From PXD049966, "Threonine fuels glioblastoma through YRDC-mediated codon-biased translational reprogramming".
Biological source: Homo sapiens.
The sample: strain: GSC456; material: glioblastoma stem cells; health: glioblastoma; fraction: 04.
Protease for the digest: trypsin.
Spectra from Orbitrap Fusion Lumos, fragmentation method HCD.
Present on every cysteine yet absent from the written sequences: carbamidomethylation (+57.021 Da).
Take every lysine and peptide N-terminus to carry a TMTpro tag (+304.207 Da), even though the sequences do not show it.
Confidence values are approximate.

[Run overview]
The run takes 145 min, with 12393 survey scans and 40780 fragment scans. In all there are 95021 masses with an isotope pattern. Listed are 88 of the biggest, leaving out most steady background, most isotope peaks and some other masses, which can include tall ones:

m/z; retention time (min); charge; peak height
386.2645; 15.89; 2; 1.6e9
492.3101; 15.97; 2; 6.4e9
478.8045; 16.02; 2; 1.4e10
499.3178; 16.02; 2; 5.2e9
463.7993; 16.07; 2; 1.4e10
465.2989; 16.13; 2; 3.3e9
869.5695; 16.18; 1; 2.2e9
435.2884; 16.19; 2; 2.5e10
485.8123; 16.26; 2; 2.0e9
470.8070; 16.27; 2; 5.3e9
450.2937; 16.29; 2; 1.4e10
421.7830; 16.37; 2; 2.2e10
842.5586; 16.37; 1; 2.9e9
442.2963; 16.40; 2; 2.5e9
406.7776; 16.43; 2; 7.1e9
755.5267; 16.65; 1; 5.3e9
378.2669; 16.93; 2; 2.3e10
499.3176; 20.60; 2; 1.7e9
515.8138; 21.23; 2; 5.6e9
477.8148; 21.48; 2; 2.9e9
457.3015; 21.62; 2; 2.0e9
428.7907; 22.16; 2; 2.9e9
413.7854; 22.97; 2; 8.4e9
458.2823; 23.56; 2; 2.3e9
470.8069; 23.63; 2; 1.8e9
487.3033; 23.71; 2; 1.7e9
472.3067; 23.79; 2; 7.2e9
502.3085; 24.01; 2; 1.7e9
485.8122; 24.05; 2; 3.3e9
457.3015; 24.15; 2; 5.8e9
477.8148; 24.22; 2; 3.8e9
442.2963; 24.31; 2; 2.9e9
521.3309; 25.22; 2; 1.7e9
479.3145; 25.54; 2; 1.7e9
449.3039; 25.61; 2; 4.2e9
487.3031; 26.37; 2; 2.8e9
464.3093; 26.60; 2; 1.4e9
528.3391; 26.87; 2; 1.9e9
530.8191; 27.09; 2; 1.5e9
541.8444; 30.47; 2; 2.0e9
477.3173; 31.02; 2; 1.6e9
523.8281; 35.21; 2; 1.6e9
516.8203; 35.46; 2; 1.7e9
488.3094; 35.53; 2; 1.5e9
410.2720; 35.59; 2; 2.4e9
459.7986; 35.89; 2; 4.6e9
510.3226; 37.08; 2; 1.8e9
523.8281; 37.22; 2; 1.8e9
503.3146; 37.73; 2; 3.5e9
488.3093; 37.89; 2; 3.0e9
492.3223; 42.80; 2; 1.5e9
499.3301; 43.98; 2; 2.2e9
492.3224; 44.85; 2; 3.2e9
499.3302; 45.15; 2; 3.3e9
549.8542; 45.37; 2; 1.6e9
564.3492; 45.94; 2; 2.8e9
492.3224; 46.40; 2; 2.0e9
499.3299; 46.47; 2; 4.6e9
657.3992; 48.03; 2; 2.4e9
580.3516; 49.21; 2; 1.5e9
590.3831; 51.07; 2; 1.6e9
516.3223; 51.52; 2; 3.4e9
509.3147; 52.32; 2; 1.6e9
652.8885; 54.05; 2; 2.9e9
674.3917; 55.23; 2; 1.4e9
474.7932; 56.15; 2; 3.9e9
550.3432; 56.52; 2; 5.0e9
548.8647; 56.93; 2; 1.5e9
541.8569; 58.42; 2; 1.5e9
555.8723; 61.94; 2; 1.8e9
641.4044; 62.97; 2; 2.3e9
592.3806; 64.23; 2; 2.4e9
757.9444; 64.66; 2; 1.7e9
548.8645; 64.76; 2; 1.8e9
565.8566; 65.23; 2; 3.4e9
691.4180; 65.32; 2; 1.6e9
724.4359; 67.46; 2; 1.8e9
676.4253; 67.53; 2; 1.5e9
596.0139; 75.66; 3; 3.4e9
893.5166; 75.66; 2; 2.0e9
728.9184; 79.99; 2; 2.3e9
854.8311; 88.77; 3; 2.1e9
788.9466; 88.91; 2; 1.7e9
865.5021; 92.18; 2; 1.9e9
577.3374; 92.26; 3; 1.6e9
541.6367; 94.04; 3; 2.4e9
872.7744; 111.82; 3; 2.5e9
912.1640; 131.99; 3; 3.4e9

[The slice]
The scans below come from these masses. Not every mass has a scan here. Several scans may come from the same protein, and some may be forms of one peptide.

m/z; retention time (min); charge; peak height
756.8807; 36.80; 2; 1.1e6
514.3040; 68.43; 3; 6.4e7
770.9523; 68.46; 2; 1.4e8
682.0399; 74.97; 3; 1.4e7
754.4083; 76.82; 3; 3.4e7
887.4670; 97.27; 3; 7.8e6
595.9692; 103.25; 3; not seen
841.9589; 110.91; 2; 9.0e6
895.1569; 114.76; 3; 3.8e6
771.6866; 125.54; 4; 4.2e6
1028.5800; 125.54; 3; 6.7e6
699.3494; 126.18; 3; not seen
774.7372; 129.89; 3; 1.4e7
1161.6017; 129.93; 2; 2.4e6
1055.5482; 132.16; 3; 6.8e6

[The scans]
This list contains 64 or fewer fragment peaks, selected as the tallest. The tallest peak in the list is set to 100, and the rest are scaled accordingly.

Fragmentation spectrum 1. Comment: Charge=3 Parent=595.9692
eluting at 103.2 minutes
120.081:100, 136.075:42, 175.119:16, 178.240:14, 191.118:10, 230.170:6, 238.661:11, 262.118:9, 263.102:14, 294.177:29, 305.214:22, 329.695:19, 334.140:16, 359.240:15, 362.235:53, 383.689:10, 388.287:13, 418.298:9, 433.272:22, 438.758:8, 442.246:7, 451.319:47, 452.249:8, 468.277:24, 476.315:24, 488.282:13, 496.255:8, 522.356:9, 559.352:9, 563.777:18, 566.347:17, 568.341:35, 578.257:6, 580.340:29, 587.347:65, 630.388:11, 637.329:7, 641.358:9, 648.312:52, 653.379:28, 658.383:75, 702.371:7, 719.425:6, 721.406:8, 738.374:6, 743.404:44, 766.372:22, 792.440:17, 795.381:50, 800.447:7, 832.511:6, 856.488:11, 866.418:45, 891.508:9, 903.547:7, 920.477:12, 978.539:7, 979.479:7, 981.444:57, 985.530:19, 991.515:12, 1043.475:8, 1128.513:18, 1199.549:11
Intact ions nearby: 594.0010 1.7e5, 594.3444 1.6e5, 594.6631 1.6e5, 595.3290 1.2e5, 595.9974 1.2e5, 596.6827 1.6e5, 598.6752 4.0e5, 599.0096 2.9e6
Fragment annotation: {"175.119": "y1+", "359.240": "y3+", "488.282": "y4+", "648.312": "y5+", "795.381": "y6+", "866.418": "y7+", "981.444": "y8+", "1128.513": "y9+", "1199.549": "y10+", "362.235": "b1+", "587.347": "b3+", "658.383": "b4+", "920.477": "b6+", "991.515": "b7+", "641.358": "b4-NH3+", "559.352": "a3+", "630.388": "a4+", "263.102": "int. FD", "334.140": "int. AFD", "120.081": "immonium F", "305.214": "whole tag"}
Candidates, best first:
  GPQAFDAFCEALR - confident
From: Caspase-2 (CASP2, P42575)

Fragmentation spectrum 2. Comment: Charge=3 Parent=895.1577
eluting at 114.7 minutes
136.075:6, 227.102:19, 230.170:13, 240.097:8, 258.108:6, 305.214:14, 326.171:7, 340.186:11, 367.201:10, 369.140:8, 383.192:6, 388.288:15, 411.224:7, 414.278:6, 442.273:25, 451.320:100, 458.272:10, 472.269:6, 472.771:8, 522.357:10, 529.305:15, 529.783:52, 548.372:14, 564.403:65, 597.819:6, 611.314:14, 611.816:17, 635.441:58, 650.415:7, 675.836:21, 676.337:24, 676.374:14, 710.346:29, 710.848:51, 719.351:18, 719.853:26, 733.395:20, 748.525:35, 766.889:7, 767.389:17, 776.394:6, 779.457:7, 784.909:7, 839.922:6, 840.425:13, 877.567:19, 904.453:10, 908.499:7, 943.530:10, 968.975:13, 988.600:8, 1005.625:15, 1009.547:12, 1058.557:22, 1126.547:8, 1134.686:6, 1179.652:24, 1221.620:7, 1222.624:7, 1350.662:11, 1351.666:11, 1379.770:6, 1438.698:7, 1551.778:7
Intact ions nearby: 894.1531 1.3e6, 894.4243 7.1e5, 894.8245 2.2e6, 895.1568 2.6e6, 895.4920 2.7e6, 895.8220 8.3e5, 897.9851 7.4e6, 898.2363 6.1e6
Fragment annotation: {"451.320": "y1+", "564.403": "y2+", "635.441": "y3+", "748.525": "y4+", "877.567": "y5+", "1005.625": "y6+", "442.273": "b1+", "529.305": "b2+", "676.374": "b3+", "733.395": "b4+", "367.201": "b4++", "943.530": "b6+", "472.269": "b6++", "1058.557": "b7+", "529.783": "b7++", "1221.620": "b8+", "611.314": "b8++", "1350.662": "b9+", "675.836": "b9++", "719.351": "b10++", "839.922": "b12++", "988.600": "y6-NH3+", "710.346": "b10-H2O++", "766.889": "b11-H2O++", "414.278": "a1+", "240.097": "int. QE-H2O", "258.108": "int. QE", "326.171": "int. PLD", "383.192": "int. GPLD", "136.075": "immonium Y", "305.214": "whole tag", "611.816": "b8++ isotope", "676.337": "b9++ isotope", "719.853": "b10++ isotope", "1222.624": "b8+ isotope", "1351.666": "b9+ isotope"}
Candidates, best first:
  HSFGPLDYESLQQELALK - confident
From: Isoform 3 of Glutaminase kidney isoform, mitochondrial (GLS, O94925-3)

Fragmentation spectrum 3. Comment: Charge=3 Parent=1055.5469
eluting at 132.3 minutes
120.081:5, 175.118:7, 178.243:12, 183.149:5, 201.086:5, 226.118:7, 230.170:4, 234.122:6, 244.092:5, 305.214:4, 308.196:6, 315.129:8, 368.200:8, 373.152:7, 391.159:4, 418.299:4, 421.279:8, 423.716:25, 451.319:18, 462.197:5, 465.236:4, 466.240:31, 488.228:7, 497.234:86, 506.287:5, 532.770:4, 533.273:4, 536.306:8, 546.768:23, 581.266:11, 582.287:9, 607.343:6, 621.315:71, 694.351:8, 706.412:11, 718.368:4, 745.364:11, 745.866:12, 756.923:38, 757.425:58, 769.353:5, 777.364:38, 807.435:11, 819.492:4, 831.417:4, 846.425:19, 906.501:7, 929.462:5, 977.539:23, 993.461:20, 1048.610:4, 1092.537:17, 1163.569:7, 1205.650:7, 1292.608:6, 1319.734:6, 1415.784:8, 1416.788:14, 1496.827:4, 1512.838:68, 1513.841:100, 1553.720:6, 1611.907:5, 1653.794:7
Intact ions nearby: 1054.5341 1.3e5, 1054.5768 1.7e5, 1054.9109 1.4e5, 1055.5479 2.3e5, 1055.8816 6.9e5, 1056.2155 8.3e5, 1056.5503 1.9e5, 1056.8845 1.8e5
Fragment annotation: {"175.118": "y1+", "466.240": "y3+", "581.266": "y4+", "694.351": "y5+", "807.435": "y6+", "906.501": "y7+", "977.539": "y8+", "1205.650": "y10+", "1415.784": "y12+", "1512.838": "y13+", "756.923": "y13++", "1611.907": "y14+", "506.287": "b2+", "621.315": "b3+", "718.368": "b4+", "846.425": "b5+", "993.461": "b6+", "1092.537": "b7+", "1163.569": "b8+", "1292.608": "b9+", "1553.720": "b11+", "929.462": "b6-CH4SO+", "308.196": "int. PPL", "315.129": "int. AEN", "373.152": "int. PQM[Oxidation]", "391.159": "int. ENF", "421.279": "int. PPLL", "462.197": "int. AENF", "536.306": "int. PPLLD", "607.343": "int. PPLLDA", "120.081": "immonium F", "305.214": "whole tag", "757.425": "y13++ isotope", "1416.788": "y12+ isotope", "1513.841": "y13+ isotope"}
Candidates, best first:
  SNDPQM[Oxidation]VAENFVPPLLDAVLIDYQR - confident
From: Exportin-1 (XPO1, O14980)

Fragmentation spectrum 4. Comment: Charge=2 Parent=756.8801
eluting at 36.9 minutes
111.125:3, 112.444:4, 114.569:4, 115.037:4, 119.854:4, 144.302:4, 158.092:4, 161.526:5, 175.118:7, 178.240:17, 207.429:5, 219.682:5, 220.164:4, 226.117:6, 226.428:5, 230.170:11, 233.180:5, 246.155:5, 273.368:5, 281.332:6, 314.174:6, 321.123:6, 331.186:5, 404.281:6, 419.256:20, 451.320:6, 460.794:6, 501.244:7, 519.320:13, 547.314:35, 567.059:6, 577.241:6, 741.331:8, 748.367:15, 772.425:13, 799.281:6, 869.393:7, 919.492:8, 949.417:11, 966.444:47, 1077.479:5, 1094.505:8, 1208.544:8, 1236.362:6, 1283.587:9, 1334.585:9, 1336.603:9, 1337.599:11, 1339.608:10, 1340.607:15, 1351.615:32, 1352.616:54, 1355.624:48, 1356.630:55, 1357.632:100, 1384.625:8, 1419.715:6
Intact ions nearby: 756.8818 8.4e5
Fragment annotation: {"175.118": "y1+", "741.331": "y5+", "869.393": "y6+", "966.444": "y7+", "1094.505": "y8+", "419.256": "b1+", "547.314": "b2+", "772.425": "b4+", "919.492": "b5+", "158.092": "y1-NH3+", "321.123": "y2-NH3+", "577.241": "y4-NH3+", "949.417": "y7-NH3+", "1077.479": "y8-NH3+", "519.320": "a2+", "748.367": "precursor-NH3++", "501.244": "int. QPQF"}
Candidates, best first:
  NQPQFQQM[Dioxidation]R - fairly confident
From: UV excision repair protein RAD23 homolog B (RAD23B, P54727)

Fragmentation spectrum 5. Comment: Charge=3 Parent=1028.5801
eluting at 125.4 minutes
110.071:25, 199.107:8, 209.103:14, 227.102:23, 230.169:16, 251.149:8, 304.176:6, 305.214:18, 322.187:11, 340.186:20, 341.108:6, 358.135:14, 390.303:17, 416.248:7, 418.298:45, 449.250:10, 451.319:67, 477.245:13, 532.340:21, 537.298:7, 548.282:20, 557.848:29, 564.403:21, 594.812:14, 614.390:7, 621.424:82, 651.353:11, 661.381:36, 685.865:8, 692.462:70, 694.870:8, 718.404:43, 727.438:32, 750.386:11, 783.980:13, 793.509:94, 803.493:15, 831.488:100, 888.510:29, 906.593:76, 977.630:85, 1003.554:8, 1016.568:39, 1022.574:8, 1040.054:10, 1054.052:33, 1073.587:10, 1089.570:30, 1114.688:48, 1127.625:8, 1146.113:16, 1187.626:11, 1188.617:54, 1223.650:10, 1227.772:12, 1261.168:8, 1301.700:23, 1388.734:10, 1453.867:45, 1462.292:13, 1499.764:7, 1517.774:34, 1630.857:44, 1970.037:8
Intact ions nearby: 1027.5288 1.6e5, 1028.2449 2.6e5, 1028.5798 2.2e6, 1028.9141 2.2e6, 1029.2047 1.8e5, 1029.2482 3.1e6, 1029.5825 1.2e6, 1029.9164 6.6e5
Fragment annotation: {"451.319": "y1+", "564.403": "y2+", "621.424": "y3+", "692.462": "y4+", "793.509": "y5+", "906.593": "y6+", "977.630": "y7+", "1114.688": "y8+", "557.848": "y8++", "1227.772": "y9+", "614.390": "y9++", "1453.867": "y11+", "727.438": "y11++", "783.980": "y12++", "418.298": "b1+", "532.340": "b2+", "661.381": "b3+", "718.404": "b4+", "831.488": "b5+", "888.510": "b6+", "1016.568": "b7+", "1073.587": "b8+", "1188.617": "b9+", "1301.700": "b10+", "1388.734": "b11+", "1517.774": "b12+", "1630.857": "b13+", "1970.037": "b16+", "1054.052": "b17++", "1089.570": "b18++", "1146.113": "b19++", "1499.764": "b12-H2O+", "1187.626": "b20-H2O++", "1223.650": "b21-NH3++", "390.303": "a1+", "803.493": "a5+", "1022.574": "precursor-H2O+++", "199.107": "int. PE-CO", "209.103": "int. HA", "227.102": "int. PE", "251.149": "int. LH", "322.187": "int. LHA", "340.186": "int. ELP", "358.135": "int. GQGD", "477.245": "int. PELH", "548.282": "int. PELHA", "110.071": "immonium H", "305.214": "whole tag"}
Candidates, best first:
  INEGIGQGDLSELPELHALTAGLK - confident
From: Peroxisomal acyl-coenzyme A oxidase 1 (ACOX1, Q15067)

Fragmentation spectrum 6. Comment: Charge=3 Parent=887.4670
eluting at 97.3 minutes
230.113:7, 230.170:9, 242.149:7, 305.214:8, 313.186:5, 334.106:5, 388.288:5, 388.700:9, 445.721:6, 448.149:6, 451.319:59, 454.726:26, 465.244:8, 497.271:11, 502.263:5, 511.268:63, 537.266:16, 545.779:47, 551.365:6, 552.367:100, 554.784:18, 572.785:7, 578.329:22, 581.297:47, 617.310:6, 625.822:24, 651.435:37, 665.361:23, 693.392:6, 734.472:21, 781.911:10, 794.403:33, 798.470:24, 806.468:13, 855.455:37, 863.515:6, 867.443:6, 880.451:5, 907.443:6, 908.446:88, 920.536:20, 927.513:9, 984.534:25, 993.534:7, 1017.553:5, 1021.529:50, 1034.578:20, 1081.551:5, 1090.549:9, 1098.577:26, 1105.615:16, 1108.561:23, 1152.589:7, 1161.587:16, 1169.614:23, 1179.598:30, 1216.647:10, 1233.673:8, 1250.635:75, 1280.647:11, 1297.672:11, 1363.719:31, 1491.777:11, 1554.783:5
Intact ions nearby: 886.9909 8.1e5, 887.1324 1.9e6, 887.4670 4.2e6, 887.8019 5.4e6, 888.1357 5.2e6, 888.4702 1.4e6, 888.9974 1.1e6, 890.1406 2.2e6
Fragment annotation: {"451.319": "y1+", "552.367": "y2+", "651.435": "y3+", "798.470": "y4+", "927.513": "y5+", "984.534": "y6+", "1098.577": "y7+", "1169.614": "y8+", "1297.672": "y9+", "465.244": "b1+", "578.329": "b2+", "665.361": "b3+", "794.403": "b4+", "908.446": "b5+", "1021.529": "b6+", "1108.561": "b7+", "1179.598": "b8+", "1250.635": "b9+", "1363.719": "b10+", "1491.777": "b11+", "734.472": "y4-CH4SO+", "863.515": "y5-CH4SO+", "920.536": "y6-CH4SO+", "1034.578": "y7-CH4SO+", "1081.551": "y7-NH3+", "1105.615": "y8-CH4SO+", "1152.589": "y8-NH3+", "1233.673": "y9-CH4SO+", "1280.647": "y9-NH3+", "1090.549": "b7-H2O+", "1161.587": "b8-H2O+", "880.451": "a5+", "993.534": "a6+", "230.113": "int. SAA", "242.149": "int. IQ", "313.186": "int. AIQ", "334.106": "int. GEM[Oxidation]", "448.149": "int. NGEM[Oxidation]", "305.214": "whole tag"}
Candidates, best first:
  CLSENISAAIQANGEM[Oxidation]VTK - confident
From: Exportin-1 (XPO1, O14980)

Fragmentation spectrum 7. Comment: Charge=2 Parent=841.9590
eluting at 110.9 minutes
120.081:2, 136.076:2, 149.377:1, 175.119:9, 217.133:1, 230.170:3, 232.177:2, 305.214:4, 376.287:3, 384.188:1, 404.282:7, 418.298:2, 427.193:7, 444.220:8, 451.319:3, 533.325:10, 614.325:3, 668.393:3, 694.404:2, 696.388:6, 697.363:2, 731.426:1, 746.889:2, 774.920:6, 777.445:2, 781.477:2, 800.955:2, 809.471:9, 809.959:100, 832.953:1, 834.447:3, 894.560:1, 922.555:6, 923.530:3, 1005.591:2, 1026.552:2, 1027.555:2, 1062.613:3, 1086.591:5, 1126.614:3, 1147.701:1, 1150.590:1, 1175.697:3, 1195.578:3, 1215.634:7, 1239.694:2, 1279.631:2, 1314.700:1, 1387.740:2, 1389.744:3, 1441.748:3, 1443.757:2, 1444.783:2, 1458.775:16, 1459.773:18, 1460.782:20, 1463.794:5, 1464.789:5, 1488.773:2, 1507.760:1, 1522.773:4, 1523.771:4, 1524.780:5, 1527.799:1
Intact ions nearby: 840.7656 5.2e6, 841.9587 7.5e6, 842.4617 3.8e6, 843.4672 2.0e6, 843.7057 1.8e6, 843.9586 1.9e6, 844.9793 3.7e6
Fragment annotation: {"175.119": "y1+", "444.220": "y4+", "614.325": "y6+", "1150.590": "y10+", "1279.631": "y11+", "404.282": "b1+", "533.325": "b2+", "696.388": "b3+", "809.471": "b4+", "922.555": "b5+", "1126.614": "b7+", "1239.694": "b8+", "427.193": "y4-NH3+", "697.363": "y7-CH4SO+", "923.530": "y9-CH4SO+", "1086.591": "y10-CH4SO+", "1215.634": "y11-CH4SO+", "1005.591": "b6-CH4SO+", "1062.613": "b7-CH4SO+", "1175.697": "b8-CH4SO+", "376.287": "a1+", "668.393": "a3+", "781.477": "a4+", "894.560": "a5+", "809.959": "precursor-CH4SO++", "832.953": "precursor-H2O++", "136.076": "immonium Y", "305.214": "whole tag"}
Candidates, best first:
  VEYLLM[Oxidation]GIPGDR - confident
From: UV excision repair protein RAD23 homolog B (RAD23B, P54727)

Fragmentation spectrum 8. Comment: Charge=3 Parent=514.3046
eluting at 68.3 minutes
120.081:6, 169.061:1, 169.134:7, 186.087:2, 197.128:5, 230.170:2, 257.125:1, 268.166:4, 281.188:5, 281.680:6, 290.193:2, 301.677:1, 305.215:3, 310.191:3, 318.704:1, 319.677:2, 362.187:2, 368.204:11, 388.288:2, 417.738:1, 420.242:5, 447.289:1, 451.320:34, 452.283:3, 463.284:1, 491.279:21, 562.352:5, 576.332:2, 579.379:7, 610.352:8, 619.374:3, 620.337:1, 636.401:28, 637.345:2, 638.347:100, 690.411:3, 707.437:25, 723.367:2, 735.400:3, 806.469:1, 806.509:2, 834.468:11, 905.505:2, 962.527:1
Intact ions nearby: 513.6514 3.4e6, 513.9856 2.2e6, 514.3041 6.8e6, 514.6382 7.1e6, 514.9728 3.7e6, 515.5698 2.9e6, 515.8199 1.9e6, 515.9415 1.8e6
Fragment annotation: {"451.320": "y1+", "579.379": "y2+", "290.193": "y2++", "636.401": "y3+", "318.704": "y3++", "707.437": "y4+", "806.509": "y5+", "452.283": "y6++", "420.242": "b1+", "491.279": "b2+", "638.347": "b3+", "735.400": "b4+", "834.468": "b5+", "905.505": "b6+", "962.527": "b7+", "562.352": "y2-NH3+", "281.680": "y2-NH3++", "619.374": "y3-NH3+", "310.191": "y3-NH3++", "690.411": "y4-NH3+", "620.337": "b3-H2O+", "463.284": "a2+", "610.352": "a3+", "806.469": "a5+", "169.134": "int. PV-CO", "186.087": "int. GQ", "197.128": "int. PV", "257.125": "int. AGQ", "268.166": "int. PVA", "120.081": "immonium F", "305.215": "whole tag"}
Candidates, best first:
  DAFPVAGQK - confident
From: UV excision repair protein RAD23 homolog B (RAD23B, P54727) (or a close relative)

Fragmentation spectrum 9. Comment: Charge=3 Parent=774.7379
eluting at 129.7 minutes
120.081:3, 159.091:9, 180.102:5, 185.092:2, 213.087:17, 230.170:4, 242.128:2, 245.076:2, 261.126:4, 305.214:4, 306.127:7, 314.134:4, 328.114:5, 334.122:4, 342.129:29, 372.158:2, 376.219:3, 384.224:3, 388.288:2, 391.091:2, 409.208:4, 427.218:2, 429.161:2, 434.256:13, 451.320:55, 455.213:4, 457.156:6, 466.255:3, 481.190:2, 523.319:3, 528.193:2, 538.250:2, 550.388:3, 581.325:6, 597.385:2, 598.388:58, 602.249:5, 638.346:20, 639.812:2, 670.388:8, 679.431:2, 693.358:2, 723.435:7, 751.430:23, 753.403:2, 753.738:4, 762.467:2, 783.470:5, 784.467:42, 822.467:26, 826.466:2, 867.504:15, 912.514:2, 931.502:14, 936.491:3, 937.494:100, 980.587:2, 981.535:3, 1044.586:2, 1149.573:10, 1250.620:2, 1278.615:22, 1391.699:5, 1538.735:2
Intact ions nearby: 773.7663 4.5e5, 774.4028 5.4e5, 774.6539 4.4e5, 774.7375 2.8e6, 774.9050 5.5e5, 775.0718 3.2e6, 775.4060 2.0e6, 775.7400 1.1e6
Fragment annotation: {"451.320": "y1+", "598.388": "y2+", "784.467": "y3+", "931.502": "y4+", "466.255": "y4++", "1044.586": "y5+", "693.358": "y8++", "434.256": "b1+", "581.325": "b2+", "638.346": "b3+", "751.430": "b4+", "822.467": "b5+", "937.494": "b6+", "1149.573": "b8+", "1278.615": "b9+", "1391.699": "b10+", "1538.735": "b11+", "384.224": "y3-NH3++", "867.504": "y4-CH4SO+", "980.587": "y5-CH4SO+", "723.435": "a4+", "1250.620": "a9+", "753.403": "precursor-CH4SO+++", "185.092": "int. DP-CO", "213.087": "int. DP", "245.076": "int. DE", "261.126": "int. IM[Oxidation]", "306.127": "int. M[Oxidation]W-CO", "328.114": "int. DPD", "334.122": "int. M[Oxidation]W", "342.129": "int. PDE", "455.213": "int. PDEI", "457.156": "int. DPDE", "481.190": "int. M[Oxidation]WF", "602.249": "int. PDEIM[Oxidation]", "120.081": "immonium F", "159.091": "immonium W", "305.214": "whole tag", "753.738": "precursor-CH4SO+++ isotope"}
Candidates, best first:
  EFGIADPDEIM[Oxidation]WFK - confident
From: Peroxisomal acyl-coenzyme A oxidase 1 (ACOX1, Q15067)

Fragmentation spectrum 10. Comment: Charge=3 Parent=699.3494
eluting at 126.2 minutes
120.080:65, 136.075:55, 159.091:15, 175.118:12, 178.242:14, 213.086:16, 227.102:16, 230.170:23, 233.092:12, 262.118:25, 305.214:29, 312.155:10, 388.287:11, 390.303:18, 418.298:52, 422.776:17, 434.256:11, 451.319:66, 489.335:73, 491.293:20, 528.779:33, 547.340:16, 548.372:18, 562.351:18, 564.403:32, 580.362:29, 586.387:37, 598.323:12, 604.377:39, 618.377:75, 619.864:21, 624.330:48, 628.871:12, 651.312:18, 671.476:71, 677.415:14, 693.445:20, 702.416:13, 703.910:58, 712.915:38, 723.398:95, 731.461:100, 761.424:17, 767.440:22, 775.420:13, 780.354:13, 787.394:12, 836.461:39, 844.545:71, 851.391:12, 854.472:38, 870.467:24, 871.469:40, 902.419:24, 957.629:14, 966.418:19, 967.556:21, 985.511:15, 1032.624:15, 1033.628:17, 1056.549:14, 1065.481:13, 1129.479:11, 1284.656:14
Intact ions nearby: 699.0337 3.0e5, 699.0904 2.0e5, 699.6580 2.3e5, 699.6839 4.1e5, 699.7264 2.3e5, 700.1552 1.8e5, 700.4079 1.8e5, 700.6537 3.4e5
Fragment annotation: {"175.118": "y1+", "651.312": "y5+", "780.354": "y6+", "851.391": "y7+", "966.418": "y8+", "1129.479": "y9+", "491.293": "b1+", "604.377": "b2+", "767.440": "b3+", "854.472": "b4+", "967.556": "b5+", "787.394": "y7-CH4SO+", "902.419": "y8-CH4SO+", "1065.481": "y9-CH4SO+", "836.461": "b4-H2O+", "136.075": "immonium Y", "159.091": "immonium W", "305.214": "whole tag"}
Candidates, best first:
  WLYSLYDAETLM[Oxidation]DR - confident
From: Protein cereblon (CRBN, Q96SW2)

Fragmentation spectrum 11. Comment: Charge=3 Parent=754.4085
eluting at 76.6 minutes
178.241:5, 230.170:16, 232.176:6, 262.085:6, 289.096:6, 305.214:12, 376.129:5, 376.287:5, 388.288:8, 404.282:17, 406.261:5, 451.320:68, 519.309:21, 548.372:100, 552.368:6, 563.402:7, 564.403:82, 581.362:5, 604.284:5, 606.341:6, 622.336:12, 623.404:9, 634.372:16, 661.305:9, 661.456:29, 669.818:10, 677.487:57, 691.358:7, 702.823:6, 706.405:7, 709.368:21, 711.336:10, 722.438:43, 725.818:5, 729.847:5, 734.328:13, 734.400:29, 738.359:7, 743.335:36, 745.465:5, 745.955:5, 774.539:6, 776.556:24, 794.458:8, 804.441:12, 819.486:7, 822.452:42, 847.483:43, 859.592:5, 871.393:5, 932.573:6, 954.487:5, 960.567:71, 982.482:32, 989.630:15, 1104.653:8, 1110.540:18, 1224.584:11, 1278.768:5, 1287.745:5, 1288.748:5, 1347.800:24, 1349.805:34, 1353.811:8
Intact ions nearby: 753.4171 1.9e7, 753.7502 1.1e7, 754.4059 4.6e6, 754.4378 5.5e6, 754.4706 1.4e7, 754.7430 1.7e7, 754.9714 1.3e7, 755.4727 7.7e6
Fragment annotation: {"451.320": "y1+", "564.403": "y2+", "677.487": "y3+", "776.556": "y4+", "406.261": "b1+", "622.336": "b3+", "709.368": "b4+", "822.452": "b5+", "982.482": "b6+", "1110.540": "b7+", "1224.584": "b8+", "859.592": "y5-CH4SO+", "691.358": "b4-H2O+", "804.441": "b5-H2O+", "794.458": "a5+", "954.487": "a6+", "376.129": "int. NNM[Oxidation]", "305.214": "whole tag"}
Candidates, best first:
  TSESLCQNNM[Oxidation]VILK - confident
From: Exportin-1 (XPO1, O14980)

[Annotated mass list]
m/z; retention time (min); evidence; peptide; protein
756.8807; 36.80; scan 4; NQPQFQQM[Dioxidation]R; RAD23B
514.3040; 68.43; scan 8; DAFPVAGQK; RAD23B (or a close relative)
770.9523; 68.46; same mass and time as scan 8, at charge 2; DAFPVAGQK; RAD23B (or a close relative)
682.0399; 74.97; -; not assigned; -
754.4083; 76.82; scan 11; TSESLCQNNM[Oxidation]VILK; XPO1
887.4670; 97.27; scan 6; CLSENISAAIQANGEM[Oxidation]VTK; XPO1
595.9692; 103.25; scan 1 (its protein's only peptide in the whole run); GPQAFDAFCEALR; CASP2 (rests on one peptide)
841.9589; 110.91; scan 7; VEYLLM[Oxidation]GIPGDR; RAD23B
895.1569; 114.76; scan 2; HSFGPLDYESLQQELALK; GLS
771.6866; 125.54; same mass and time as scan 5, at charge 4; INEGIGQGDLSELPELHALTAGLK; ACOX1
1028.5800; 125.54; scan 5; INEGIGQGDLSELPELHALTAGLK; ACOX1
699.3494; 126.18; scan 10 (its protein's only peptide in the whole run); WLYSLYDAETLM[Oxidation]DR; CRBN (rests on one peptide)
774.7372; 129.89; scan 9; EFGIADPDEIM[Oxidation]WFK; ACOX1
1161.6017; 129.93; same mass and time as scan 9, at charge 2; EFGIADPDEIM[Oxidation]WFK; ACOX1
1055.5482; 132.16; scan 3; SNDPQM[Oxidation]VAENFVPPLLDAVLIDYQR; XPO1

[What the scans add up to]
- Scans 3, 6 and 11: 3 peptides of Exportin-1 (XPO1, O14980). These scans cover residues 159-172, 723-741 and 766-790 of its 1071 residues.
- Scans 4, 7 and 8: 3 peptides of UV excision repair protein RAD23 homolog B (RAD23B, P54727). These scans cover residues 37-45, 222-233 and 281-289 of its 409 residues. 1 of the peptides could also come from a close relative.
- Scans 5 and 9: 2 peptides of Peroxisomal acyl-coenzyme A oxidase 1 (ACOX1, Q15067). These scans cover residues 76-89 and 355-378 of its 660 residues.